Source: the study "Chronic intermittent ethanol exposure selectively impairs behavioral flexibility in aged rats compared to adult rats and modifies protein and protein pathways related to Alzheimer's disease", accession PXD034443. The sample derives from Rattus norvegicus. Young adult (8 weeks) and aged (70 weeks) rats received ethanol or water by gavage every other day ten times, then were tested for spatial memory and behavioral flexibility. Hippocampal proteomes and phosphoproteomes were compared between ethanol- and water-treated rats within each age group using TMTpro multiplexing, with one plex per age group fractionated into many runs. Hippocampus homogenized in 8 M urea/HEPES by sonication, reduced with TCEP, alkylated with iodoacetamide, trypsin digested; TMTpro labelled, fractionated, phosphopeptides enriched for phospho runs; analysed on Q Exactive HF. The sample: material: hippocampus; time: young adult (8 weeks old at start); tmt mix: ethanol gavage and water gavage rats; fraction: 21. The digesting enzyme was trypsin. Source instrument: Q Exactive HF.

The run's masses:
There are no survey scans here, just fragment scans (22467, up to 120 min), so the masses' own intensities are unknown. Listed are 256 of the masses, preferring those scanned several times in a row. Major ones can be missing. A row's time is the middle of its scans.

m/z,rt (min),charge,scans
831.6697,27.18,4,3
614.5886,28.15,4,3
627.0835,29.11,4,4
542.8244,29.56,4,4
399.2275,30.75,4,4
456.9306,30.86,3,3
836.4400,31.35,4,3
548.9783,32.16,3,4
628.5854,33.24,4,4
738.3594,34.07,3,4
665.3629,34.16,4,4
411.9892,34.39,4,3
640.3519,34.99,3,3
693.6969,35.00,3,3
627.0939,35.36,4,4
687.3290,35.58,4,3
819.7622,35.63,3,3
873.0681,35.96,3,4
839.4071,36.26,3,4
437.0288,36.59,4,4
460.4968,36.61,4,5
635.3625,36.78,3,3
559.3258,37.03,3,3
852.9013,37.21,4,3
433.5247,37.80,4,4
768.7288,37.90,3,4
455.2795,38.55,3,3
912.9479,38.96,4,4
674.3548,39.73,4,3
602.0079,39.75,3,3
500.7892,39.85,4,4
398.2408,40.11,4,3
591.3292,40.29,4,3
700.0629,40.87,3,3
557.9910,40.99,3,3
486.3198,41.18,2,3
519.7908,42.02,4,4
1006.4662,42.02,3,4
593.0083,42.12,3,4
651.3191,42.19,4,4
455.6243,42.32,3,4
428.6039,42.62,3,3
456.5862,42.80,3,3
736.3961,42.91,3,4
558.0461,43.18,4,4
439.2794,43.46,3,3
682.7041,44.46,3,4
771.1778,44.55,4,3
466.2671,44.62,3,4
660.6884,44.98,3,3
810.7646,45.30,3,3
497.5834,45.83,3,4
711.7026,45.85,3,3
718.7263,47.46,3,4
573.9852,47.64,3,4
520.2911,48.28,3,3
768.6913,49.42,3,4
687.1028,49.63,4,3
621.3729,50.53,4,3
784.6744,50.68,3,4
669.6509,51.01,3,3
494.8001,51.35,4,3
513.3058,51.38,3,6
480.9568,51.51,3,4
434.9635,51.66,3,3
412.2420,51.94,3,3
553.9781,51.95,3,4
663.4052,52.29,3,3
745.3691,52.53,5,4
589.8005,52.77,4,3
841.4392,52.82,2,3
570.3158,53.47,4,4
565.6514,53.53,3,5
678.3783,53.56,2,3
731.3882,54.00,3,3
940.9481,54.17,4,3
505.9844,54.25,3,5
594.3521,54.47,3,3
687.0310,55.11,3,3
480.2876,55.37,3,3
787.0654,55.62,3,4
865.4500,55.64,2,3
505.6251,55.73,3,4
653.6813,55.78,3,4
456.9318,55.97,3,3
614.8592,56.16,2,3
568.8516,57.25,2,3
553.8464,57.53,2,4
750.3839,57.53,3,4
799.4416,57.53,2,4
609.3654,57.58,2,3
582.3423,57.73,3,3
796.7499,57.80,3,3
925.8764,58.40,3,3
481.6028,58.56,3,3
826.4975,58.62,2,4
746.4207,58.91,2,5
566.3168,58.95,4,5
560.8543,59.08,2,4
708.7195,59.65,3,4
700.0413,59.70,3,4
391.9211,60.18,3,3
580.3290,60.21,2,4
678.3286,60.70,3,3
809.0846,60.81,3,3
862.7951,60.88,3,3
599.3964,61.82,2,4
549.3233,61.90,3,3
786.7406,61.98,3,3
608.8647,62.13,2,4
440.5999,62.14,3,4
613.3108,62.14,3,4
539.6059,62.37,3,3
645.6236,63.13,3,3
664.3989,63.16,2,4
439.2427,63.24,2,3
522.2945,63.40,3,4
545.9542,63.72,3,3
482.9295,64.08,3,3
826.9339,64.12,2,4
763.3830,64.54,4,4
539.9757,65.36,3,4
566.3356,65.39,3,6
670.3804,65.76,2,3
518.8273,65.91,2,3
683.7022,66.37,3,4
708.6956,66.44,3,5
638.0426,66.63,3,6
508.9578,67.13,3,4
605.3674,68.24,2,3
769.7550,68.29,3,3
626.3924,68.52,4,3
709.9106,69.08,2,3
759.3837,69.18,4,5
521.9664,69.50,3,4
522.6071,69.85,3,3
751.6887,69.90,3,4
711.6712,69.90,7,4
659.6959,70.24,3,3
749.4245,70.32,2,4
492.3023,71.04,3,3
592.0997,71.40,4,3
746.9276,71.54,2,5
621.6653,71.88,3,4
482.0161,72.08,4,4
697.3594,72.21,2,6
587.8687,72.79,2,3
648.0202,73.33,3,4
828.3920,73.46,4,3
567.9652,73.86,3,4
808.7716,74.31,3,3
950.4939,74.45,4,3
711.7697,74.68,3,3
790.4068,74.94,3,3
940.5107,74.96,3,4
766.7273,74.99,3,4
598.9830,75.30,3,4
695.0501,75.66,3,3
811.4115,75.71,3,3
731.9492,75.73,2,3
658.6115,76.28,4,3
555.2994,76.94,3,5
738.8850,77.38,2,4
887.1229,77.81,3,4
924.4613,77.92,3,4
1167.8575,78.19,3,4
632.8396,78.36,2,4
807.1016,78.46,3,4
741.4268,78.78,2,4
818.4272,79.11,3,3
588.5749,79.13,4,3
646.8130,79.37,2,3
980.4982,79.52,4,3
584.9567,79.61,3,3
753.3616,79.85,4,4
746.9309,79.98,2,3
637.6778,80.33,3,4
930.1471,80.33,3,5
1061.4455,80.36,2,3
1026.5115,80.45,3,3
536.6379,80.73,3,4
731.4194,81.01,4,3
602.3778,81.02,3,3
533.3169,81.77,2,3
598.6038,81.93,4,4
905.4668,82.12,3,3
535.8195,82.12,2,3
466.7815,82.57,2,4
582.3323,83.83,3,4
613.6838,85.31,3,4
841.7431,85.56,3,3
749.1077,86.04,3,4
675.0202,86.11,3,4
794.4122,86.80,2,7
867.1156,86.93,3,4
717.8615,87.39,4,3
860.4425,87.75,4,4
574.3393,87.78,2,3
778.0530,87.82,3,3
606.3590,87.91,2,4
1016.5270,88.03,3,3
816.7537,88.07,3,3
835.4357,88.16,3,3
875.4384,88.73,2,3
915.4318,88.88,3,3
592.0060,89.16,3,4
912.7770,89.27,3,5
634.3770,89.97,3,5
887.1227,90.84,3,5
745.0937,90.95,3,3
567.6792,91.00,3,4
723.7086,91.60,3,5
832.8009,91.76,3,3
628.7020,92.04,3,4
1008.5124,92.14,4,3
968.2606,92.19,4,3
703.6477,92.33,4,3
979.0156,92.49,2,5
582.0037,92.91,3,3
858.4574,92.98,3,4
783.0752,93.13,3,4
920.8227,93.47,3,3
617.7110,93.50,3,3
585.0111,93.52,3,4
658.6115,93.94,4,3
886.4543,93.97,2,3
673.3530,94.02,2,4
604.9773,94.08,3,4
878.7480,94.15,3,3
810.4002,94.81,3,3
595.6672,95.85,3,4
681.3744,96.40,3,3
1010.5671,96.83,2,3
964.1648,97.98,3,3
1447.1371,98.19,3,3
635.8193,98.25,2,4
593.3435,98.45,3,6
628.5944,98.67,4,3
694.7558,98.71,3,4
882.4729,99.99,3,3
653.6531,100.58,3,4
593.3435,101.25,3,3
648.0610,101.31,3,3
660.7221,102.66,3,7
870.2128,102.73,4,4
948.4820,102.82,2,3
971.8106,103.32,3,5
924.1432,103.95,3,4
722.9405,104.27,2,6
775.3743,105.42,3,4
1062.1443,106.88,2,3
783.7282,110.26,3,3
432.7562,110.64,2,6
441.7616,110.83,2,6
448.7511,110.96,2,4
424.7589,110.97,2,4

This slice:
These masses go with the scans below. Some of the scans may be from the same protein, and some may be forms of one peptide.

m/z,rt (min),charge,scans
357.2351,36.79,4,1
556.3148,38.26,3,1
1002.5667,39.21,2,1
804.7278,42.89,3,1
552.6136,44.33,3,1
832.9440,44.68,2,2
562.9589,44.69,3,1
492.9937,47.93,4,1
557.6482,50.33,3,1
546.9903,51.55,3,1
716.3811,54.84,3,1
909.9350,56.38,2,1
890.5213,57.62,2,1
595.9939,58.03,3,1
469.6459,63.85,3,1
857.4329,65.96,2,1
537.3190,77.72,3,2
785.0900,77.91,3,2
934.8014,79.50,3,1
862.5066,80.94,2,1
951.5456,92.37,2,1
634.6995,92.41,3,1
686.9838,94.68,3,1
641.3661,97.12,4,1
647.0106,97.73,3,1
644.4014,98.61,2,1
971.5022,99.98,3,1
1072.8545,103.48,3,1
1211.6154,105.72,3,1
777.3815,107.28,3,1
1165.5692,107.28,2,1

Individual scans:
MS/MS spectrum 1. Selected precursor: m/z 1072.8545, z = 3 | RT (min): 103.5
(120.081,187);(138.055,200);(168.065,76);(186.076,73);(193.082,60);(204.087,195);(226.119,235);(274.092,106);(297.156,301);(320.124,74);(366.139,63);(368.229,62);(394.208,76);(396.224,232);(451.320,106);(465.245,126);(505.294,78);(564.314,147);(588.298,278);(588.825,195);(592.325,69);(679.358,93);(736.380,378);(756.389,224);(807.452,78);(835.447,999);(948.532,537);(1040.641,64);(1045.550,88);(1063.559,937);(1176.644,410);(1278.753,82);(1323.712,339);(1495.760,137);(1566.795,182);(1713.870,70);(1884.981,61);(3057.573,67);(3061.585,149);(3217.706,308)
Top candidate: none found

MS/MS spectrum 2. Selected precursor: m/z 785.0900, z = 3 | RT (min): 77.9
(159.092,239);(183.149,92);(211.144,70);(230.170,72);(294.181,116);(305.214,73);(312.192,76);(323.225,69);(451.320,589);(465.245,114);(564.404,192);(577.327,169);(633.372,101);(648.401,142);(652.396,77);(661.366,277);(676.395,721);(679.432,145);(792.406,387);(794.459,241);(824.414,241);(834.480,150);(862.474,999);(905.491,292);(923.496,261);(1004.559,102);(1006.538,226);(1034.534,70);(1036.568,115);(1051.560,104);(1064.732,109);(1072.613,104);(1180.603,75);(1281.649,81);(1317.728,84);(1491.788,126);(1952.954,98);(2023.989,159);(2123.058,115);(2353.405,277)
Top candidate: [TMTpro]-SQGVWPLTEQEDDLK[TMTpro]
Posterior probability: 99%
Peak annotations:
| m/z | ion |
|---|---|
| 451.32 | y1 |
| 564.40 | y2 |
| 679.43 | y3 |
| 794.46 | y4 |
| 923.50 | y5 |
| 1051.56 | y6 |
| 1180.60 | y7 |
| 1281.65 | y8 |
| 1491.79 | y10 |
| 577.33 | b3 |
| 676.40 | b4 |
| 862.47 | b5 |
| 1072.61 | b7 |
| 905.49 | y5-H2O |
| 1034.53 | y6-NH3 |
| 648.40 | a4 |
| 834.48 | a5 |
| 183.15 | internal-PL-CO |
| 211.14 | internal-PL |
| 294.18 | internal-PLT-H2O |
| 312.19 | internal-PLT |
| 159.09 | immonium W |
| 305.21 | tag ion |

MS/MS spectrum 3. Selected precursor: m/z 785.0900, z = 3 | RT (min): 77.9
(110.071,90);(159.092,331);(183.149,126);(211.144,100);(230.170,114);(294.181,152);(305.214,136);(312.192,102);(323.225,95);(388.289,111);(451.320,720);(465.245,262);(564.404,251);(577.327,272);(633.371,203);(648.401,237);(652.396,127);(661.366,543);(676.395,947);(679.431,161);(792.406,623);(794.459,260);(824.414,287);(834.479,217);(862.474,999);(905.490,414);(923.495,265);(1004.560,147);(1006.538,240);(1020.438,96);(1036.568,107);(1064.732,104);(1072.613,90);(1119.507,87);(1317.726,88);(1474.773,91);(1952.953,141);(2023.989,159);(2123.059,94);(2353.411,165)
Same precursor as scan 2 and at about the same time. Recurring here: scan 2's b4, b5, b7, y1, y2, y3, y4 and y5.
Top candidate: [TMTpro]-SQGVWPLTEQEDDLK[TMTpro]
Posterior probability: 99%
Peak annotations:
| m/z | ion |
|---|---|
| 451.32 | y1 |
| 564.40 | y2 |
| 679.43 | y3 |
| 794.46 | y4 |
| 923.50 | y5 |
| 577.33 | b3 |
| 676.40 | b4 |
| 862.47 | b5 |
| 1072.61 | b7 |
| 905.49 | y5-H2O |
| 1474.77 | y10-NH3 |
| 648.40 | a4 |
| 834.48 | a5 |
| 183.15 | internal-PL-CO |
| 211.14 | internal-PL |
| 294.18 | internal-PLT-H2O |
| 312.19 | internal-PLT |
| 159.09 | immonium W |
| 305.21 | tag ion |

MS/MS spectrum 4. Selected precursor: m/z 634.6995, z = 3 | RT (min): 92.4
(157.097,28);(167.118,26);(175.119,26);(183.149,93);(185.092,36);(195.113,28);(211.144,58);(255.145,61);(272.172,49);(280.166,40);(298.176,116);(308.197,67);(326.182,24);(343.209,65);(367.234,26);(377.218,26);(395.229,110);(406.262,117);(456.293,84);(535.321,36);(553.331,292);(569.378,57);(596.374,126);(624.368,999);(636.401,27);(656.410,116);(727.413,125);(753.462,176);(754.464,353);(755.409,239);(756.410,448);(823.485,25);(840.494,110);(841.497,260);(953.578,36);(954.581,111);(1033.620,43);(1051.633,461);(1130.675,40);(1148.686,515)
Top candidate: [TMTpro]-TFAMPPLSPSLIAPR
Posterior probability: 99%
Peak annotations:
| m/z | ion |
|---|---|
| 175.12 | y1 |
| 272.17 | y2 |
| 343.21 | y3 |
| 456.29 | y4 |
| 569.38 | y5 |
| 656.41 | y6 |
| 753.46 | y7 |
| 840.49 | y8 |
| 953.58 | y9 |
| 406.26 | b1 |
| 553.33 | b2 |
| 624.37 | b3 |
| 755.41 | b4 |
| 255.15 | y2-NH3 |
| 326.18 | y3-NH3 |
| 535.32 | b2-H2O |
| 596.37 | a3 |
| 727.41 | a4 |
| 157.10 | internal-SP-CO |
| 167.12 | internal-PP-CO |
| 183.15 | internal-PL-CO |
| 185.09 | internal-SP |
| 195.11 | internal-PP |
| 211.14 | internal-PL |
| 280.17 | internal-PLS-H2O |
| 298.18 | internal-PLS |
| 308.20 | internal-PPL |
| 395.23 | internal-PPLS |

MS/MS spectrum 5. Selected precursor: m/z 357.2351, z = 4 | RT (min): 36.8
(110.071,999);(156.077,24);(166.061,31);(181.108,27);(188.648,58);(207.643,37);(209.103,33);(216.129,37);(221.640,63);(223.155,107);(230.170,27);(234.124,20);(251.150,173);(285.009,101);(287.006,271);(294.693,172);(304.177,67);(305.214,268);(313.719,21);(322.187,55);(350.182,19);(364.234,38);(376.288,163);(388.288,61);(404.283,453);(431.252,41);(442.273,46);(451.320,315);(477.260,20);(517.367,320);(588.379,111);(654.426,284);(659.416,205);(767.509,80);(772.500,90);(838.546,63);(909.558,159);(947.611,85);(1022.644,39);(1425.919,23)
Top candidate: [TMTpro]-VLHLAHK[TMTpro]
Posterior probability: 99%
Peak annotations:
| m/z | ion |
|---|---|
| 451.32 | y1 |
| 588.38 | y2 |
| 294.69 | y2++ |
| 659.42 | y3 |
| 772.50 | y4 |
| 909.56 | y5 |
| 1022.64 | y6 |
| 404.28 | b1 |
| 517.37 | b2 |
| 654.43 | b3 |
| 767.51 | b4 |
| 838.55 | b5 |
| 376.29 | a1 |
| 1425.92 | precursor |
| 181.11 | internal-AH-CO |
| 209.10 | internal-AH |
| 223.16 | internal-LH-CO |
| 251.15 | internal-LH |
| 322.19 | internal-HLA |
| 364.23 | internal-LHL |
| 110.07 | immonium H |
| 305.21 | tag ion |

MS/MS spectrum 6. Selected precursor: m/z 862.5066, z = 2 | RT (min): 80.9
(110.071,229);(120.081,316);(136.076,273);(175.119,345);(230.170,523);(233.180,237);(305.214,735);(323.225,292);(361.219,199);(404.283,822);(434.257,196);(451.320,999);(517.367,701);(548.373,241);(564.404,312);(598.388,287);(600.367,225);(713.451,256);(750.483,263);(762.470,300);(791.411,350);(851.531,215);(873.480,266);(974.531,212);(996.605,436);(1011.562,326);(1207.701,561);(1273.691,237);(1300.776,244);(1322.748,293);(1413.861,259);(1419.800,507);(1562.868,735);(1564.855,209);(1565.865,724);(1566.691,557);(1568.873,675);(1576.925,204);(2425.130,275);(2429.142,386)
Top candidate: [TMTpro]-PPTLC[Carbamidomethyl]TWLK[TMTpro]
Posterior probability: 99%
Peak annotations:
| m/z | ion |
|---|---|
| 451.32 | y1 |
| 564.40 | y2 |
| 750.48 | y3 |
| 851.53 | y4 |
| 1011.56 | y5 |
| 1322.75 | y8 |
| 600.37 | b3 |
| 713.45 | b4 |
| 873.48 | b5 |
| 974.53 | b6 |
| 1273.69 | b8 |
| 305.21 | tag ion |

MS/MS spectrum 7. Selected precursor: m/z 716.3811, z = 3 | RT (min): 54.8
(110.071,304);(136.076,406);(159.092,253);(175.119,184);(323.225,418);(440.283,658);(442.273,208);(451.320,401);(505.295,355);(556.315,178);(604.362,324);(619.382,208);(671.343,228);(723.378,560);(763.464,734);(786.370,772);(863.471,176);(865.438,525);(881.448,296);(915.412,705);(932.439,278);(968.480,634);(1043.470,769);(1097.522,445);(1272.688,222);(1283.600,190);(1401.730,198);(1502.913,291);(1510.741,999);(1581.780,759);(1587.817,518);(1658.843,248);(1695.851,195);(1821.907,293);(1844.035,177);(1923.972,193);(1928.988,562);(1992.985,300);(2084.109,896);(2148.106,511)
Top candidate: [TMTpro]-ELGTC[Carbamidomethyl]YQVEPNTK[TMTpro]
Posterior probability: 90%
Peak annotations:
| m/z | ion |
|---|---|
| 451.32 | y1 |
| 763.46 | y4 |
| 604.36 | b3 |
| 865.44 | b5 |
| 1695.85 | y12-H2O |
| 136.08 | immonium Y |

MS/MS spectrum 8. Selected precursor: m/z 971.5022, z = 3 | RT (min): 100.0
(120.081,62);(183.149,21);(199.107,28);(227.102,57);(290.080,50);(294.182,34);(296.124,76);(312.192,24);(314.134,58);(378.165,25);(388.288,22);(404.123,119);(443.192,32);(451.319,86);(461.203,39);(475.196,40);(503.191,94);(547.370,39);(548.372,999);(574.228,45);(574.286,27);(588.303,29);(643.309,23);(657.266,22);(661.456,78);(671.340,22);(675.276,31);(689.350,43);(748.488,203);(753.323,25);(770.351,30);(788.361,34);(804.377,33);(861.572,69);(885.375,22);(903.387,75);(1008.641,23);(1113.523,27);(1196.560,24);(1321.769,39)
Top candidate: C[Carbamidomethyl]ENVATLDPITFETPESFISLPK[TMTpro]
Posterior probability: 99%
Peak annotations:
| m/z | ion |
|---|---|
| 451.32 | y1 |
| 548.37 | y2 |
| 661.46 | y3 |
| 748.49 | y4 |
| 861.57 | y5 |
| 1008.64 | y6 |
| 1321.77 | y9 |
| 290.08 | b2 |
| 404.12 | b3 |
| 503.19 | b4 |
| 574.23 | b5 |
| 675.28 | b6 |
| 788.36 | b7 |
| 903.39 | b8 |
| 1113.52 | b10 |
| 657.27 | b6-H2O |
| 770.35 | b7-H2O |
| 885.38 | b8-H2O |
| 1196.56 | b11-H2O |
| 475.20 | a4 |
| 199.11 | internal-TP |
| 227.10 | internal-PE |
| 294.18 | internal-PIT-H2O |
| 296.12 | internal-PES-H2O |
| 312.19 | internal-PIT |
| 314.13 | internal-PES |
| 378.17 | internal-TFE |
| 461.20 | internal-PESF |
| 574.29 | internal-PESFI |
| 588.30 | internal-PITFE |
| 689.35 | internal-PITFET |
| 120.08 | immonium F |

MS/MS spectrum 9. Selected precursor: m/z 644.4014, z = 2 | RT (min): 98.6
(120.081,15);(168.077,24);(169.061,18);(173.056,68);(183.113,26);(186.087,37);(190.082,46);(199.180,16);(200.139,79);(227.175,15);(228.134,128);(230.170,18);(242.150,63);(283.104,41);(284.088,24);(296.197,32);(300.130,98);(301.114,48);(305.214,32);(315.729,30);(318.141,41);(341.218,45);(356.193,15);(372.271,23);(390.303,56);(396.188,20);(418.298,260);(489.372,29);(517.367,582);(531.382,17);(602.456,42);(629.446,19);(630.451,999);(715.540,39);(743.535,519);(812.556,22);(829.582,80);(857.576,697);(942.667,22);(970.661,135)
Top candidate: [TMTpro]-LVLLNLQGN
Posterior probability: 99%
Peak annotations:
| m/z | ion |
|---|---|
| 190.08 | y2 |
| 318.14 | y3 |
| 418.30 | b1 |
| 517.37 | b2 |
| 630.45 | b3 |
| 743.54 | b4 |
| 857.58 | b5 |
| 970.66 | b6 |
| 173.06 | y2-NH3 |
| 300.13 | y3-H2O |
| 301.11 | y3-NH3 |
| 390.30 | a1 |
| 489.37 | a2 |
| 602.46 | a3 |
| 715.54 | a4 |
| 829.58 | a5 |
| 942.67 | a6 |
| 186.09 | internal-QG |
| 199.18 | internal-LL-CO |
| 200.14 | internal-LN-CO |
| 227.18 | internal-LL |
| 228.13 | internal-LN |
| 242.15 | internal-LQ |
| 341.22 | internal-LLN |
| 356.19 | internal-NLQ |
| 305.21 | tag ion |

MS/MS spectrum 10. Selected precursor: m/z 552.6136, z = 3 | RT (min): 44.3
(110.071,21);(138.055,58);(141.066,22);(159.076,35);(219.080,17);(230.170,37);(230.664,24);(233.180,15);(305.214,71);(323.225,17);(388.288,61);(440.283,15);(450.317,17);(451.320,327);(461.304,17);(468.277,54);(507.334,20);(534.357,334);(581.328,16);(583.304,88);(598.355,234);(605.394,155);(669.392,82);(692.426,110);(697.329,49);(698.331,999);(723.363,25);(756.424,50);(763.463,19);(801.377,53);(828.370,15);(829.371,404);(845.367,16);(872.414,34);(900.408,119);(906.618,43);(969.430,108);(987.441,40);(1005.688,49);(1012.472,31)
Top candidate: [TMTpro]-YDDMASAM[Oxidation]K[TMTpro]
Posterior probability: 99%
Peak annotations:
| m/z | ion |
|---|---|
| 451.32 | y1 |
| 598.36 | y2 |
| 669.39 | y3 |
| 756.42 | y4 |
| 468.28 | b1 |
| 583.30 | b2 |
| 698.33 | b3 |
| 829.37 | b4 |
| 900.41 | b5 |
| 987.44 | b6 |
| 534.36 | y2-CH4SO |
| 581.33 | y2-NH3 |
| 605.39 | y3-CH4SO |
| 692.43 | y4-CH4SO |
| 763.46 | y5-CH4SO |
| 969.43 | b6-H2O |
| 440.28 | a1 |
| 801.38 | a4 |
| 872.41 | a5 |
| 141.07 | internal-AS-H2O |
| 159.08 | internal-AS |
| 219.08 | internal-AM[Oxidation] |
| 305.21 | tag ion |

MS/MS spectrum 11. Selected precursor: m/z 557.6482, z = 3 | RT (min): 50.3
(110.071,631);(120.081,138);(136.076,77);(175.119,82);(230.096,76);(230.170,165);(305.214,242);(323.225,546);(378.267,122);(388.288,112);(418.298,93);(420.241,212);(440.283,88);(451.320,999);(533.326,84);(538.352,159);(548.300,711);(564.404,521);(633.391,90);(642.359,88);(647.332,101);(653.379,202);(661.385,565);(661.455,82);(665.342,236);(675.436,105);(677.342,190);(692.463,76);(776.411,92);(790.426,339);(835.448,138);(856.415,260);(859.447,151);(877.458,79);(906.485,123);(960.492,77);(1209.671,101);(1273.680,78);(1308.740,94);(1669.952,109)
Top candidate: [TMTpro]-DGAEVM[Oxidation]SPLK[TMTpro]
Posterior probability: 99%
Peak annotations:
| m/z | ion |
|---|---|
| 451.32 | y1 |
| 564.40 | y2 |
| 661.46 | y3 |
| 420.24 | b1 |
| 548.30 | b3 |
| 677.34 | b4 |
| 776.41 | b5 |
| 859.45 | b6-CH4SO |
| 305.21 | tag ion |

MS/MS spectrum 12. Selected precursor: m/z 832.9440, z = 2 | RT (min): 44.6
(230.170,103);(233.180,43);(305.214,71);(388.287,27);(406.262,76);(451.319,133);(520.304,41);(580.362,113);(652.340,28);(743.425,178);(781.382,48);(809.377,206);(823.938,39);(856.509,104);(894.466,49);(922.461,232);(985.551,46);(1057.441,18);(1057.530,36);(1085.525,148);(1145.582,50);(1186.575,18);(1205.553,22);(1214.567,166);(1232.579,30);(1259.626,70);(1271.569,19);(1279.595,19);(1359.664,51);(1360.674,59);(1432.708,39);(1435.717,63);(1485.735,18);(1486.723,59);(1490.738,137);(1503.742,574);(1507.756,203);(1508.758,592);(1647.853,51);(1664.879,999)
Top candidate: [TMTpro]-TNC[Carbamidomethyl]ELYEK[TMTpro]
Posterior probability: 99%
Peak annotations:
| m/z | ion |
|---|---|
| 451.32 | y1 |
| 580.36 | y2 |
| 743.43 | y3 |
| 856.51 | y4 |
| 985.55 | y5 |
| 1145.58 | y6 |
| 1259.63 | y7 |
| 406.26 | b1 |
| 520.30 | b2 |
| 809.38 | b4 |
| 922.46 | b5 |
| 1085.53 | b6 |
| 1214.57 | b7 |
| 652.34 | a3 |
| 781.38 | a4 |
| 894.47 | a5 |
| 1057.53 | a6 |
| 1186.58 | a7 |
| 823.94 | precursor-H2O++ |
| 1664.88 | precursor |
| 305.21 | tag ion |

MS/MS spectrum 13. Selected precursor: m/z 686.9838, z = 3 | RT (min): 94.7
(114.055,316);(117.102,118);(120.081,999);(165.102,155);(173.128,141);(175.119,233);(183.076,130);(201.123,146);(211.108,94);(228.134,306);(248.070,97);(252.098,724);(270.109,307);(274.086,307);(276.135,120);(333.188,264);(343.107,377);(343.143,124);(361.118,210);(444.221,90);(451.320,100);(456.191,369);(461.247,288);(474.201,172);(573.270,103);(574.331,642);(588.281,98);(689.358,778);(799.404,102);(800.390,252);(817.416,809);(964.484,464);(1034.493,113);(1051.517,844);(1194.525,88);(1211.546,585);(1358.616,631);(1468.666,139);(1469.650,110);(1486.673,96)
Top candidate: [Acetyl]-AC[Carbamidomethyl]SIVQFC[Carbamidomethyl]SFQDLQSAR
Posterior probability: 99%
Peak annotations:
| m/z | ion |
|---|---|
| 175.12 | y1 |
| 333.19 | y3 |
| 461.25 | y4 |
| 574.33 | y5 |
| 689.36 | y6 |
| 817.42 | y7 |
| 964.48 | y8 |
| 1051.52 | y9 |
| 1211.55 | y10 |
| 1358.62 | y11 |
| 1486.67 | y12 |
| 114.06 | b1 |
| 274.09 | b2 |
| 361.12 | b3 |
| 474.20 | b4 |
| 573.27 | b5 |
| 444.22 | y4-NH3 |
| 799.40 | y7-H2O |
| 800.39 | y7-NH3 |
| 1034.49 | y9-NH3 |
| 1194.53 | y10-NH3 |
| 1468.67 | y12-H2O |
| 1469.65 | y12-NH3 |
| 343.11 | b3-H2O |
| 456.19 | b4-H2O |
| 173.13 | internal-SI-CO |
| 201.12 | internal-SI |
| 228.13 | internal-VQ |
| 248.07 | internal-C[Carbamidomethyl]S |
| 276.14 | internal-QF |
| 120.08 | immonium F |

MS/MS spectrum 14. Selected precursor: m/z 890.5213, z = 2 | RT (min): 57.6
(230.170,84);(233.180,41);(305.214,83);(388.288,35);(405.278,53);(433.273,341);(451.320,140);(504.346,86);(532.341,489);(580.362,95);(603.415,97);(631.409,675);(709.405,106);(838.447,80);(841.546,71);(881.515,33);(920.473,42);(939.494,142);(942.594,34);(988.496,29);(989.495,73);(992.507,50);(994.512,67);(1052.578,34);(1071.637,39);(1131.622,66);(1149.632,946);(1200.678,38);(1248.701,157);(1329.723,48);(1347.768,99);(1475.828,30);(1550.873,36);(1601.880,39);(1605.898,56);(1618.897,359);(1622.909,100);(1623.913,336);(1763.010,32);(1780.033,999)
Top candidate: [TMTpro]-QVVPLTEEEK[TMTpro]
Posterior probability: 99%
Peak annotations:
| m/z | ion |
|---|---|
| 451.32 | y1 |
| 580.36 | y2 |
| 709.41 | y3 |
| 838.45 | y4 |
| 939.49 | y5 |
| 1052.58 | y6 |
| 1149.63 | y7 |
| 1248.70 | y8 |
| 1347.77 | y9 |
| 433.27 | b1 |
| 532.34 | b2 |
| 631.41 | b3 |
| 841.55 | b5 |
| 942.59 | b6 |
| 1071.64 | b7 |
| 1200.68 | b8 |
| 1329.72 | b9 |
| 1131.62 | y7-H2O |
| 405.28 | a1 |
| 504.35 | a2 |
| 603.42 | a3 |
| 881.52 | precursor-H2O++ |
| 1780.03 | precursor |
| 305.21 | tag ion |

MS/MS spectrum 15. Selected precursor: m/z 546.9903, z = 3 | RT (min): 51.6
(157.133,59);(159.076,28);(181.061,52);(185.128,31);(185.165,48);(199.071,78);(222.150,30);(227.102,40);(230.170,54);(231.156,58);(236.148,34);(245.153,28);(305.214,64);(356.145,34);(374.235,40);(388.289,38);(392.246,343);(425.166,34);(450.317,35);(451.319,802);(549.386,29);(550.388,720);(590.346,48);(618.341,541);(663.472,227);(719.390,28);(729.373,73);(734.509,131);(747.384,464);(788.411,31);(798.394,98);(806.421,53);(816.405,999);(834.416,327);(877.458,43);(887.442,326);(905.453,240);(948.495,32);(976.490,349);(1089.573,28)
Top candidate: [TMTpro]-SPEESAALVK[TMTpro]
Posterior probability: 99%
Peak annotations:
| m/z | ion |
|---|---|
| 451.32 | y1 |
| 550.39 | y2 |
| 663.47 | y3 |
| 734.51 | y4 |
| 392.25 | b1 |
| 618.34 | b3 |
| 747.38 | b4 |
| 834.42 | b5 |
| 905.45 | b6 |
| 976.49 | b7 |
| 1089.57 | b8 |
| 729.37 | b4-H2O |
| 816.41 | b5-H2O |
| 887.44 | b6-H2O |
| 590.35 | a3 |
| 719.39 | a4 |
| 806.42 | a5 |
| 877.46 | a6 |
| 948.50 | a7 |
| 157.13 | internal-AL-CO |
| 159.08 | internal-SA |
| 185.13 | internal-AL |
| 227.10 | internal-PE |
| 356.15 | internal-PEE |
| 305.21 | tag ion |

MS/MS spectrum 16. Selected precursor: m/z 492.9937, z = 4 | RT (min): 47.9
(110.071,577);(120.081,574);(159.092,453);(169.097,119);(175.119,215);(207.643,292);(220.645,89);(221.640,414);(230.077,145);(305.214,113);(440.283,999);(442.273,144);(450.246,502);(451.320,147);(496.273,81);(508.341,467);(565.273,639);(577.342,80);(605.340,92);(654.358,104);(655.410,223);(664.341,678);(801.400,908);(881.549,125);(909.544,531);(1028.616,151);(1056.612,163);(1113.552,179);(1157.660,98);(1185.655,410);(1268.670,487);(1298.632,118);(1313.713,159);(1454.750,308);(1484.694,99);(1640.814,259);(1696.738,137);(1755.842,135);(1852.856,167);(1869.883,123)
Top candidate: [TMTpro]-VNDGEWYHVDFQR
Posterior probability: 90%
Peak annotations:
| m/z | ion |
|---|---|
| 175.12 | y1 |
| 450.25 | y3 |
| 565.27 | y4 |
| 664.34 | y5 |
| 801.40 | y6 |
| 110.07 | immonium H |
| 120.08 | immonium F |
| 159.09 | immonium W |
| 305.21 | tag ion |

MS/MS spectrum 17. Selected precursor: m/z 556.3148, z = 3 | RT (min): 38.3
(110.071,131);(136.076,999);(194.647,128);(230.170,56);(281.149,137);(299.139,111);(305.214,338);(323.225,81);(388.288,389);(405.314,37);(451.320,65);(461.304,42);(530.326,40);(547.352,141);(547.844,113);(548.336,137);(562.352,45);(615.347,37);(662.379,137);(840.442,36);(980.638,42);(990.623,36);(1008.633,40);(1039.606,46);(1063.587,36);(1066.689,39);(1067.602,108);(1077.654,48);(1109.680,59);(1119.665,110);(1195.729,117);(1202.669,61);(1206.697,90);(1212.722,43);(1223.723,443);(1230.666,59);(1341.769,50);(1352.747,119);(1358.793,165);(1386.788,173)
Top candidate: NK[TMTpro]DK[TMTpro]EYYV
Posterior probability: 99%
Peak annotations:
| m/z | ion |
|---|---|
| 281.15 | y2 |
| 547.35 | b2 |
| 662.38 | b3 |
| 547.84 | b4++ |
| 1223.72 | b5 |
| 1386.79 | b6 |
| 530.33 | b2-NH3 |
| 1077.65 | b4-NH3 |
| 1206.70 | b5-NH3 |
| 1195.73 | a5 |
| 1358.79 | a6 |
| 548.34 | internal-K[TMTpro]D |
| 562.35 | internal-K[TMTpro]E |
| 840.44 | internal-DK[TMTpro]EY |
| 980.64 | internal-K[TMTpro]DK[TMTpro] |
| 1109.68 | internal-K[TMTpro]DK[TMTpro]E |
| 136.08 | immonium Y |
| 305.21 | tag ion |

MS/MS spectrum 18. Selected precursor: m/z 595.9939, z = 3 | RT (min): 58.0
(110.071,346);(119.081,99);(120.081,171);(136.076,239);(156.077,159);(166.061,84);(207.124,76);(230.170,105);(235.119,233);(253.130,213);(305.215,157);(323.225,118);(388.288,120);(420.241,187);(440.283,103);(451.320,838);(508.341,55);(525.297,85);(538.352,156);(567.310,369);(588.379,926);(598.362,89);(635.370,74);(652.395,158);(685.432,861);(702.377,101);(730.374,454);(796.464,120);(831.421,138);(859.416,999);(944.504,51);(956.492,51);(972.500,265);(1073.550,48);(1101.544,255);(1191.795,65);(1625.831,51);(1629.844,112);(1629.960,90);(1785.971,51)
Top candidate: [TMTpro]-DFYELEPHK[TMTpro]
Posterior probability: 99%
Peak annotations:
| m/z | ion |
|---|---|
| 451.32 | y1 |
| 588.38 | y2 |
| 685.43 | y3 |
| 420.24 | b1 |
| 567.31 | b2 |
| 730.37 | b3 |
| 859.42 | b4 |
| 972.50 | b5 |
| 1101.54 | b6 |
| 796.46 | y4-H2O |
| 702.38 | a3 |
| 831.42 | a4 |
| 944.50 | a5 |
| 1073.55 | a6 |
| 1785.97 | precursor |
| 207.12 | internal-PH-CO |
| 235.12 | internal-PH |
| 110.07 | immonium H |
| 120.08 | immonium F |
| 136.08 | immonium Y |
| 305.22 | tag ion |

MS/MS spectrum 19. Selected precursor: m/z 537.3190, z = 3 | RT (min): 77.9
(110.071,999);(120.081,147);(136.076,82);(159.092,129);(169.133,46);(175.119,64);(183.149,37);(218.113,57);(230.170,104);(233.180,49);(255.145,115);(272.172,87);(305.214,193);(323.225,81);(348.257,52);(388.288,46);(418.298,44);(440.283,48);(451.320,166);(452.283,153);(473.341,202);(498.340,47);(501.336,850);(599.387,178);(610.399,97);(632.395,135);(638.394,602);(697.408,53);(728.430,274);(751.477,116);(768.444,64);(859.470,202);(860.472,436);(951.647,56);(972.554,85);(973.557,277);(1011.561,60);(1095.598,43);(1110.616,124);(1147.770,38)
Top candidate: [TMTpro]-PVHLMETLLPR
Posterior probability: 99%
Peak annotations:
| m/z | ion |
|---|---|
| 175.12 | y1 |
| 272.17 | y2 |
| 498.34 | y4 |
| 599.39 | y5 |
| 728.43 | y6 |
| 859.47 | y7 |
| 972.55 | y8 |
| 501.34 | b2 |
| 638.39 | b3 |
| 751.48 | b4 |
| 1011.56 | b6 |
| 255.15 | y2-NH3 |
| 473.34 | a2 |
| 610.40 | a3 |
| 110.07 | immonium H |
| 305.21 | tag ion |

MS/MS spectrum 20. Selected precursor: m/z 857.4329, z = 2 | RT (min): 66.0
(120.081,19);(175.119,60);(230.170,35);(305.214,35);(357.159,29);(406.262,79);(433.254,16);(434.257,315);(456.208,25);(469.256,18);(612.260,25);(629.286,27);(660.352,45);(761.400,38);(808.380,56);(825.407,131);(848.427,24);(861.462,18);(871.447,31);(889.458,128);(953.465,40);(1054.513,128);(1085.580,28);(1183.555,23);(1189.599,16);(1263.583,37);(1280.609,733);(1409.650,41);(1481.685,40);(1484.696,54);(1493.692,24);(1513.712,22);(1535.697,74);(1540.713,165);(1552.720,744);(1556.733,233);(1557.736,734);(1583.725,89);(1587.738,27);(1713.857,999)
Top candidate: [TMTpro]-EPETQPVC[Carbamidomethyl]FFR
Posterior probability: 99%
Peak annotations:
| m/z | ion |
|---|---|
| 175.12 | y1 |
| 469.26 | y3 |
| 629.29 | y4 |
| 825.41 | y6 |
| 953.47 | y7 |
| 1054.51 | y8 |
| 1183.56 | y9 |
| 1280.61 | y10 |
| 434.26 | b1 |
| 660.35 | b3 |
| 761.40 | b4 |
| 889.46 | b5 |
| 1085.58 | b7 |
| 612.26 | y4-NH3 |
| 808.38 | y6-NH3 |
| 1263.58 | y10-NH3 |
| 871.45 | b5-H2O |
| 406.26 | a1 |
| 861.46 | a5 |
| 848.43 | precursor-H2O++ |
| 1713.86 | precursor |
| 357.16 | internal-PVC[Carbamidomethyl] |
| 456.21 | internal-PETQ |
| 120.08 | immonium F |
| 305.21 | tag ion |

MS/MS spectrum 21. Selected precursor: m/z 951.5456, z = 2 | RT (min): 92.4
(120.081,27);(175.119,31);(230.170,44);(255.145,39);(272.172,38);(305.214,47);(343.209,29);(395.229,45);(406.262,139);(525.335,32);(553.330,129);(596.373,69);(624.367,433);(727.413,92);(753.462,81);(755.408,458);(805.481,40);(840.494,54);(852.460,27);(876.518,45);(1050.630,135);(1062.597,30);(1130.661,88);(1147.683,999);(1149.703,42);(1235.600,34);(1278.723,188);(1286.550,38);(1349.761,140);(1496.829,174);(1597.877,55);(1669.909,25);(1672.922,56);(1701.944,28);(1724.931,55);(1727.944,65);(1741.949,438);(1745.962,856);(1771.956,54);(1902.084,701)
Same neutral mass as scan 4, at another charge and at about the same time. Recurring here: that scan's b2, b3, b4, y1, y2, y3, y7 and y8.
Top candidate: [TMTpro]-TFAMPPLSPSLIAPR
Posterior probability: 99%
Peak annotations:
| m/z | ion |
|---|---|
| 175.12 | y1 |
| 272.17 | y2 |
| 343.21 | y3 |
| 753.46 | y7 |
| 840.49 | y8 |
| 1050.63 | y10 |
| 1147.68 | y11 |
| 1278.72 | y12 |
| 1349.76 | y13 |
| 1496.83 | y14 |
| 406.26 | b1 |
| 553.33 | b2 |
| 624.37 | b3 |
| 755.41 | b4 |
| 852.46 | b5 |
| 1062.60 | b7 |
| 255.15 | y2-NH3 |
| 1130.66 | y11-NH3 |
| 525.34 | a2 |
| 596.37 | a3 |
| 727.41 | a4 |
| 1902.08 | precursor |
| 395.23 | internal-PPLS |
| 120.08 | immonium F |
| 305.21 | tag ion |

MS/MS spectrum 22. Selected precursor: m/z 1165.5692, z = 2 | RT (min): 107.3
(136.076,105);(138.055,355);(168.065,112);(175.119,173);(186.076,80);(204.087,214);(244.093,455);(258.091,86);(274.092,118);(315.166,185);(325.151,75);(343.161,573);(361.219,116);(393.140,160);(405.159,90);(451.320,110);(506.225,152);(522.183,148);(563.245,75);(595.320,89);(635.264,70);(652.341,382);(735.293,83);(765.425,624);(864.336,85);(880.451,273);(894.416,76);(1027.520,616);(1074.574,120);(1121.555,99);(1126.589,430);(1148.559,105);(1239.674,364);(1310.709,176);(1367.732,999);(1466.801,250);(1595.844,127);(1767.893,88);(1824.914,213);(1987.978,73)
Top candidate: [Acetyl]-SGGVYGGDEVGALVFDIGSFSVR
Posterior probability: 99%
Peak annotations:
| m/z | ion |
|---|---|
| 175.12 | y1 |
| 361.22 | y3 |
| 595.32 | y5 |
| 652.34 | y6 |
| 765.43 | y7 |
| 880.45 | y8 |
| 1027.52 | y9 |
| 1126.59 | y10 |
| 1239.67 | y11 |
| 1310.71 | y12 |
| 1367.73 | y13 |
| 1466.80 | y14 |
| 1595.84 | y15 |
| 1767.89 | y17 |
| 1824.91 | y18 |
| 1987.98 | y19 |
| 244.09 | b3 |
| 343.16 | b4 |
| 506.23 | b5 |
| 563.25 | b6 |
| 735.29 | b8 |
| 864.34 | b9 |
| 325.15 | b4-H2O |
| 315.17 | a4 |
| 393.14 | internal-YGGD |
| 136.08 | immonium Y |

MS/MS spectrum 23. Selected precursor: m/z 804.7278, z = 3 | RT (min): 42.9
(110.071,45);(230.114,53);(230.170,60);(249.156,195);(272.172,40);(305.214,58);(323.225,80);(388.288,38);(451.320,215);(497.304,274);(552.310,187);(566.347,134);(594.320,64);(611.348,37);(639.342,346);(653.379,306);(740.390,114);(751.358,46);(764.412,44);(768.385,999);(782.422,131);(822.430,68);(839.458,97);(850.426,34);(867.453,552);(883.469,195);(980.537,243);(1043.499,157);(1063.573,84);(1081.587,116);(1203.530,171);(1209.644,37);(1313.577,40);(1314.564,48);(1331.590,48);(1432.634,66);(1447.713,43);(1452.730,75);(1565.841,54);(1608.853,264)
Top candidate: no peptide assigned

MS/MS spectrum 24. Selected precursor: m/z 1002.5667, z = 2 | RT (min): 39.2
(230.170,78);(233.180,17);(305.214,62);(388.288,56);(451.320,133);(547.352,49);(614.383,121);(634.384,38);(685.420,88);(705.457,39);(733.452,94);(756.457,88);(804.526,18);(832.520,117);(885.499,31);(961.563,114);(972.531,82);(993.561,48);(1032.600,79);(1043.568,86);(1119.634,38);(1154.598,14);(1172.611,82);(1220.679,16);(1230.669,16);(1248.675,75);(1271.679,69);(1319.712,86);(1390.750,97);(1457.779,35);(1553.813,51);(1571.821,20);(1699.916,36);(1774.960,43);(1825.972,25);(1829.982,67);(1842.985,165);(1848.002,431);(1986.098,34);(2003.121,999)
Top candidate: K[TMTpro]NSVVEASEAAYK[TMTpro]
Posterior probability: 90%
Competing matches: [TMTpro]-KNSVVEASEAAYK[TMTpro] [5%]
The doubt is over which residue is modified.
Peak annotations (first sequence):
| m/z | ion |
|---|---|
| 451.32 | y1 |
| 614.38 | y2 |
| 685.42 | y3 |
| 756.46 | y4 |
| 885.50 | y5 |
| 972.53 | y6 |
| 1043.57 | y7 |
| 1172.61 | y8 |
| 1271.68 | y9 |
| 1457.78 | y11 |
| 1571.82 | y12 |
| 547.35 | b2 |
| 634.38 | b3 |
| 733.45 | b4 |
| 832.52 | b5 |
| 961.56 | b6 |
| 1032.60 | b7 |
| 1119.63 | b8 |
| 1248.68 | b9 |
| 1319.71 | b10 |
| 1390.75 | b11 |
| 1553.81 | b12 |
| 1154.60 | y8-H2O |
| 1230.67 | b9-H2O |
| 705.46 | a4 |
| 804.53 | a5 |
| 1220.68 | a9 |
| 993.56 | precursor-H2O++ |
| 305.21 | tag ion |

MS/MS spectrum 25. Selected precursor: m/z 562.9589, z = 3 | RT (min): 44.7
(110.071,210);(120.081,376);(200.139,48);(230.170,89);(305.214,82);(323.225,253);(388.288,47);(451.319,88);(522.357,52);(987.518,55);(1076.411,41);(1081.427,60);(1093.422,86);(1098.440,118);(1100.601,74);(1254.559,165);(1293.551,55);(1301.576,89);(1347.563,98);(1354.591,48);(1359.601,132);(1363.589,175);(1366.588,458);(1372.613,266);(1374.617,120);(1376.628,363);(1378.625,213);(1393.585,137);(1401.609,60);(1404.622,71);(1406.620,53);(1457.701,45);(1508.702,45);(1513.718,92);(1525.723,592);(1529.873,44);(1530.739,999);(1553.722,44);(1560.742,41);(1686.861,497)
Top candidate: not identified

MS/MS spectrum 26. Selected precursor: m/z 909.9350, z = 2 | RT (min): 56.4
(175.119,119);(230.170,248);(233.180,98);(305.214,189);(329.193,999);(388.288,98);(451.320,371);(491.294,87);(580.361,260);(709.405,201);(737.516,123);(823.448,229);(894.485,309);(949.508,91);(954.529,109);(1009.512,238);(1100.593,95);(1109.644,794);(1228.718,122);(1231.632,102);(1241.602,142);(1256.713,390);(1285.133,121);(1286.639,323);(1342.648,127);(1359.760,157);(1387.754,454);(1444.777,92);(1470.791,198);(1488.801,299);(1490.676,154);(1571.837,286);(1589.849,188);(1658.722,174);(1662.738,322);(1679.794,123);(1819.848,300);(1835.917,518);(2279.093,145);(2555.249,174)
Top candidate: [TMTpro]-WTYYQAEEDPGR
Posterior probability: 90%
Peak annotations:
| m/z | ion |
|---|---|
| 175.12 | y1 |
| 329.19 | y3 |
| 491.29 | b1 |
| 1490.68 | b9 |
| 305.21 | tag ion |

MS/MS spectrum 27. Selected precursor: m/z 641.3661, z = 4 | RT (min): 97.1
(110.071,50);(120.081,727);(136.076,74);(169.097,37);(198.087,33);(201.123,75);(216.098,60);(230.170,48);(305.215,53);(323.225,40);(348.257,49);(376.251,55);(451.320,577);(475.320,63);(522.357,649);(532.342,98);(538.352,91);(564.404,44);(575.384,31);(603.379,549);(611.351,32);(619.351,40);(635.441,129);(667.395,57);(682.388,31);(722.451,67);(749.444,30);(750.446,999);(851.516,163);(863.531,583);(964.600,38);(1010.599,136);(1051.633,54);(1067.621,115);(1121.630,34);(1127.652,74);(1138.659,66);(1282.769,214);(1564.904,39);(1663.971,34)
Top candidate: [TMTpro]-AVGAFLFGASASQSLTDIAK[TMTpro]
Posterior probability: 99%
Peak annotations:
| m/z | ion |
|---|---|
| 451.32 | y1 |
| 522.36 | y2 |
| 635.44 | y3 |
| 851.52 | y5 |
| 964.60 | y6 |
| 1051.63 | y7 |
| 376.25 | b1 |
| 475.32 | b2 |
| 532.34 | b3 |
| 603.38 | b4 |
| 750.45 | b5 |
| 863.53 | b6 |
| 1010.60 | b7 |
| 1067.62 | b8 |
| 1138.66 | b9 |
| 348.26 | a1 |
| 575.38 | a4 |
| 722.45 | a5 |
| 198.09 | internal-SQ-H2O |
| 201.12 | internal-SL |
| 216.10 | internal-SQ |
| 120.08 | immonium F |
| 305.22 | tag ion |

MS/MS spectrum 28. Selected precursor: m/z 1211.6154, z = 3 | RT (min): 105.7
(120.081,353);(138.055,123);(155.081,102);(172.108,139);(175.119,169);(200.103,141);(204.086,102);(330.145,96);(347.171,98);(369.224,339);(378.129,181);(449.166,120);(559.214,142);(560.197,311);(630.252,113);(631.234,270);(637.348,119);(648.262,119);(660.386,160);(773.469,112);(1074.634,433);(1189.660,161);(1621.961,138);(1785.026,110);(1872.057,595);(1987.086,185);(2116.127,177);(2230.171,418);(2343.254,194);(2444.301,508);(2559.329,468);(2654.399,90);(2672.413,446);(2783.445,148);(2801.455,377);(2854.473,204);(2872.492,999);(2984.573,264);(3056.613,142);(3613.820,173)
Top candidate: QAFDDAIAELDTLNEDSYK[TMTpro]DSTLIMQLLR
Posterior probability: 99%
Peak annotations:
| m/z | ion |
|---|---|
| 175.12 | y1 |
| 660.39 | y5 |
| 773.47 | y6 |
| 1074.63 | y9 |
| 1189.66 | y10 |
| 1621.96 | y11 |
| 1785.03 | y12 |
| 1872.06 | y13 |
| 1987.09 | y14 |
| 2116.13 | y15 |
| 2230.17 | y16 |
| 2343.25 | y17 |
| 2444.30 | y18 |
| 2559.33 | y19 |
| 2672.41 | y20 |
| 2801.46 | y21 |
| 2872.49 | y22 |
| 3056.61 | y24 |
| 200.10 | b2 |
| 347.17 | b3 |
| 648.26 | b6 |
| 2654.40 | y20-H2O |
| 2783.45 | y21-H2O |
| 2854.47 | y22-H2O |
| 330.15 | b3-NH3 |
| 559.21 | b5-H2O |
| 560.20 | b5-NH3 |
| 630.25 | b6-H2O |
| 631.23 | b6-NH3 |
| 172.11 | a2 |
| 378.13 | internal-FDD |
| 449.17 | internal-AFDD |
| 120.08 | immonium F |

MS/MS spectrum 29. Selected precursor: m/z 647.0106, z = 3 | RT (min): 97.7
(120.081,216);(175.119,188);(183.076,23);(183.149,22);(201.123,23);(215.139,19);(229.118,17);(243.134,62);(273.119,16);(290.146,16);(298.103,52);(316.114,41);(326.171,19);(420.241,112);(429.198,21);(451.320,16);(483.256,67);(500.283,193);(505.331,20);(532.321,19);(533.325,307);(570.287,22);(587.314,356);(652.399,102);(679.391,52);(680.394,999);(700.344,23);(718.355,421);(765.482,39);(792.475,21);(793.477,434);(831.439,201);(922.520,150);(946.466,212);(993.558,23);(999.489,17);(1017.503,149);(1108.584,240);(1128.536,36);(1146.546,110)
Top candidate: [TMTpro]-DLFIEADLMSPLDR
Posterior probability: 99%
Peak annotations:
| m/z | ion |
|---|---|
| 175.12 | y1 |
| 290.15 | y2 |
| 500.28 | y4 |
| 587.31 | y5 |
| 718.36 | y6 |
| 831.44 | y7 |
| 946.47 | y8 |
| 1017.50 | y9 |
| 1146.55 | y10 |
| 420.24 | b1 |
| 533.33 | b2 |
| 680.39 | b3 |
| 793.48 | b4 |
| 922.52 | b5 |
| 993.56 | b6 |
| 1108.58 | b7 |
| 273.12 | y2-NH3 |
| 483.26 | y4-NH3 |
| 570.29 | y5-NH3 |
| 700.34 | y6-H2O |
| 999.49 | y9-H2O |
| 1128.54 | y10-H2O |
| 505.33 | a2 |
| 652.40 | a3 |
| 765.48 | a4 |
| 201.12 | internal-DL-CO |
| 215.14 | internal-IE-CO |
| 229.12 | internal-DL |
| 243.13 | internal-IE |
| 298.10 | internal-EAD-H2O |
| 316.11 | internal-EAD |
| 326.17 | internal-PLD |
| 429.20 | internal-IEAD |
| 120.08 | immonium F |

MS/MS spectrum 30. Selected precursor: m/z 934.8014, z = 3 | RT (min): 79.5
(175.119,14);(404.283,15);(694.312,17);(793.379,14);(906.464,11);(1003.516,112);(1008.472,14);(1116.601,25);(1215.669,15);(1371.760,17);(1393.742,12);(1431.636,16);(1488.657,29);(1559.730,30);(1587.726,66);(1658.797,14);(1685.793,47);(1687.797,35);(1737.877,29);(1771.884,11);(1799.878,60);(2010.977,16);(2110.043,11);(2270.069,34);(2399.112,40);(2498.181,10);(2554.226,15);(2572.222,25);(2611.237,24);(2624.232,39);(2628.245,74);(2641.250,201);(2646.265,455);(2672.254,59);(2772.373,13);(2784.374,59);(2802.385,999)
Top candidate: [TMTpro]-VEC[Carbamidomethyl]VGSEGASEGVVLPLVSSNSGSR with a sodium ion in place of a proton (+21.982 Da) (unlocalised)
Posterior probability: 90%
Peak annotations:
| m/z | ion |
|---|---|
| 175.12 | y1 |
| 694.31 | y7 |
| 793.38 | y8 |
| 906.46 | y9 |
| 1003.52 | y10 |
| 1116.60 | y11 |
| 1215.67 | y12 |
| 1371.76 | y14 |
| 1737.88 | y18 |
| 2010.98 | y21 |
| 2110.04 | y22 |
| 2270.07 | y23 |
| 2399.11 | y24 |
| 404.28 | b1 |
| 1431.64 | b11 |
| 1488.66 | b12 |
| 1587.73 | b13 |
| 1799.88 | b15 |
| 2611.24 | b24-NH3 |
| 1559.73 | a13 |
| 1771.88 | a15 |
| 2802.39 | precursor |

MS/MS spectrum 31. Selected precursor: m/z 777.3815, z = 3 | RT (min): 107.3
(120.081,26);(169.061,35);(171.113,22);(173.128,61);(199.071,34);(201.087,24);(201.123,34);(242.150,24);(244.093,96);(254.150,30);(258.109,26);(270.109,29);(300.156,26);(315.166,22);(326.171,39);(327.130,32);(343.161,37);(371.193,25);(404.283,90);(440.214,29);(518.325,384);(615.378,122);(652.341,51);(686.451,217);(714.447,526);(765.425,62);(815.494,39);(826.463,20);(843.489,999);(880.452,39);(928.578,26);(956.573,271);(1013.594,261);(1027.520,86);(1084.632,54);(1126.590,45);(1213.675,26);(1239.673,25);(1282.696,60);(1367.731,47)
Same neutral mass as scan 22, in a different charge state and at about the same time. Recurring here: that scan's b4, y6, y7, y8, y9, y10, y11 and y13.
Top candidate: [Acetyl]-SGGVYGGDEVGALVFDIGSFSVR
Posterior probability: 90%
Peak annotations:
| m/z | ion |
|---|---|
| 652.34 | y6 |
| 765.43 | y7 |
| 880.45 | y8 |
| 1027.52 | y9 |
| 1126.59 | y10 |
| 1239.67 | y11 |
| 1367.73 | y13 |
| 244.09 | b3 |
| 343.16 | b4 |
| 169.06 | b2-H2O |
| 315.17 | a4 |
| 120.08 | immonium F |

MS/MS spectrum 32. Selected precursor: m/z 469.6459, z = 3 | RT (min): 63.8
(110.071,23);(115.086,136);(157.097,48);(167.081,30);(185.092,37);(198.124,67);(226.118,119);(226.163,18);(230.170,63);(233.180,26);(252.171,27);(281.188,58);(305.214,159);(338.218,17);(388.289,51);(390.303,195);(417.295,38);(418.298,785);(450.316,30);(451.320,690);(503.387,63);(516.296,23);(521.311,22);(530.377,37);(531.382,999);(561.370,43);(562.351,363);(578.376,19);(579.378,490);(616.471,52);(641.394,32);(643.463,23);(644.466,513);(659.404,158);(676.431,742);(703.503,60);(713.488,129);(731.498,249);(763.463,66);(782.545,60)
Top candidate: [TMTpro]-IILSPQK[TMTpro]
Posterior probability: 65%
Competing matches: [TMTpro]-ILISPGAK[TMTpro] [35%]
More than one peptide fits the precursor and some of the fragments.
Peak annotations (first sequence):
| m/z | ion |
|---|---|
| 451.32 | y1 |
| 226.16 | y1++ |
| 579.38 | y2 |
| 676.43 | y3 |
| 763.46 | y4 |
| 418.30 | b1 |
| 531.38 | b2 |
| 644.47 | b3 |
| 731.50 | b4 |
| 561.37 | y2-H2O |
| 562.35 | y2-NH3 |
| 659.40 | y3-NH3 |
| 713.49 | b4-H2O |
| 390.30 | a1 |
| 503.39 | a2 |
| 616.47 | a3 |
| 703.50 | a4 |
| 157.10 | internal-SP-CO |
| 167.08 | internal-SP-H2O |
| 185.09 | internal-SP |
| 198.12 | internal-PQ-CO |
| 226.12 | internal-PQ |
| 305.21 | tag ion |

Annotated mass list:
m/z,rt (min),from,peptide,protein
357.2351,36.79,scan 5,[TMTpro]-VLHLAHK[TMTpro],Rabggta
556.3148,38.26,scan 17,NK[TMTpro]DK[TMTpro]EYYV,Nrxn1 (or a close relative)
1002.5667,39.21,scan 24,K[TMTpro]NSVVEASEAAYK[TMTpro] (site uncertain),Ywhah
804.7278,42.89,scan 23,unknown,-
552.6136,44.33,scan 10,[TMTpro]-YDDMASAM[Oxidation]K[TMTpro],Ywhah
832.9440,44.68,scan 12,[TMTpro]-TNC[Carbamidomethyl]ELYEK[TMTpro],Alb
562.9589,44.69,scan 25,unknown,-
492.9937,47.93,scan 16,[TMTpro]-VNDGEWYHVDFQR,Nrxn1
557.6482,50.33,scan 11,[TMTpro]-DGAEVM[Oxidation]SPLK[TMTpro],Actl6b
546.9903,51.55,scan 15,[TMTpro]-SPEESAALVK[TMTpro],Rabggta
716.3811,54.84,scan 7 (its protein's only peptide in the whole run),[TMTpro]-ELGTC[Carbamidomethyl]YQVEPNTK[TMTpro],Ryr3 (rests on one peptide)
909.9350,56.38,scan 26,[TMTpro]-WTYYQAEEDPGR,Lss
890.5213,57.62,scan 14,[TMTpro]-QVVPLTEEEK[TMTpro],Acot11
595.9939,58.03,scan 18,[TMTpro]-DFYELEPHK[TMTpro],Pygm
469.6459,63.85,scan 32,[TMTpro]-IILSPQK[TMTpro] (uncertain),"Vps33b, if the peptide is right"
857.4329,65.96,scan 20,[TMTpro]-EPETQPVC[Carbamidomethyl]FFR,Icam5
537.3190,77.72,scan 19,[TMTpro]-PVHLMETLLPR,Pygm
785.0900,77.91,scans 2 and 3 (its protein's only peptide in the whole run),[TMTpro]-SQGVWPLTEQEDDLK[TMTpro],Bbs9 (rests on one peptide)
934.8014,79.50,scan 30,"[TMTpro]-VEC[Carbamidomethyl]VGSEGASEGVVLPLVSSNSGSR and a sodium ion in place of a proton (+21.982 Da), position not fixed by the fragments",Icam5
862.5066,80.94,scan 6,[TMTpro]-PPTLC[Carbamidomethyl]TWLK[TMTpro],Rab3gap2
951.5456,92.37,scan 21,[TMTpro]-TFAMPPLSPSLIAPR,Icam5
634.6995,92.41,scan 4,[TMTpro]-TFAMPPLSPSLIAPR,Icam5
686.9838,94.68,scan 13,[Acetyl]-AC[Carbamidomethyl]SIVQFC[Carbamidomethyl]SFQDLQSAR,Rab3gap2
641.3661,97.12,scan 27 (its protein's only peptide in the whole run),[TMTpro]-AVGAFLFGASASQSLTDIAK[TMTpro],Plpp1 (rests on one peptide)
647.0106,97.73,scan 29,[TMTpro]-DLFIEADLMSPLDR,Vps33b
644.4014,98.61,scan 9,[TMTpro]-LVLLNLQGN,Rabggta
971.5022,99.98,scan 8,C[Carbamidomethyl]ENVATLDPITFETPESFISLPK[TMTpro],Nrxn1
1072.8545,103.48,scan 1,unknown,-
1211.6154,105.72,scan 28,QAFDDAIAELDTLNEDSYK[TMTpro]DSTLIMQLLR,Ywhah
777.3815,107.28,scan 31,[Acetyl]-SGGVYGGDEVGALVFDIGSFSVR,Actl6b
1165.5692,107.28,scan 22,[Acetyl]-SGGVYGGDEVGALVFDIGSFSVR,Actl6b

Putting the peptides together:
- Scans 4, 20, 21 and 30: 3 peptides of Intercellular adhesion molecule 5 (Icam5, D4A435). These scans cover residues 92-102, 223-237 and 605-629 of its 917 residues.
- Scans 5, 9 and 15: 3 peptides of Geranylgeranyl transferase type-2 subunit alpha (Rabggta, Q08602). These scans cover residues 81-90, 445-451 and 535-543 of its 567 residues.
- Scans 6 and 13: 2 peptides of Rab3 GTPase-activating protein non-catalytic subunit (Rab3gap2, Q5U1Z0). These scans cover residues 2-18 and 1327-1335 of its 1386 residues.
- Scans 8, 16 and 17: 3 peptides of Neurexin-1 (Nrxn1, Q63372). These scans cover residues 496-518, 593-605 and 1523-1530 of its 1530 residues. 1 of the peptides could also come from a close relative.
- Scans 10, 24 and 28: 3 peptides of 14-3-3 protein eta (Ywhah, P68511). These scans cover residues 20-28, 143-155 and 199-227 of its 246 residues.
- Scans 11, 22 and 31: 2 peptides of Actin-like protein 6B (Actl6b, P86173). These scans cover residues 2-24 and 77-86 of its 426 residues.
- Scans 18 and 19: 2 peptides of Glycogen phosphorylase, muscle form (Pygm, P09812). These scans cover residues 389-399 and 471-479 of its 842 residues.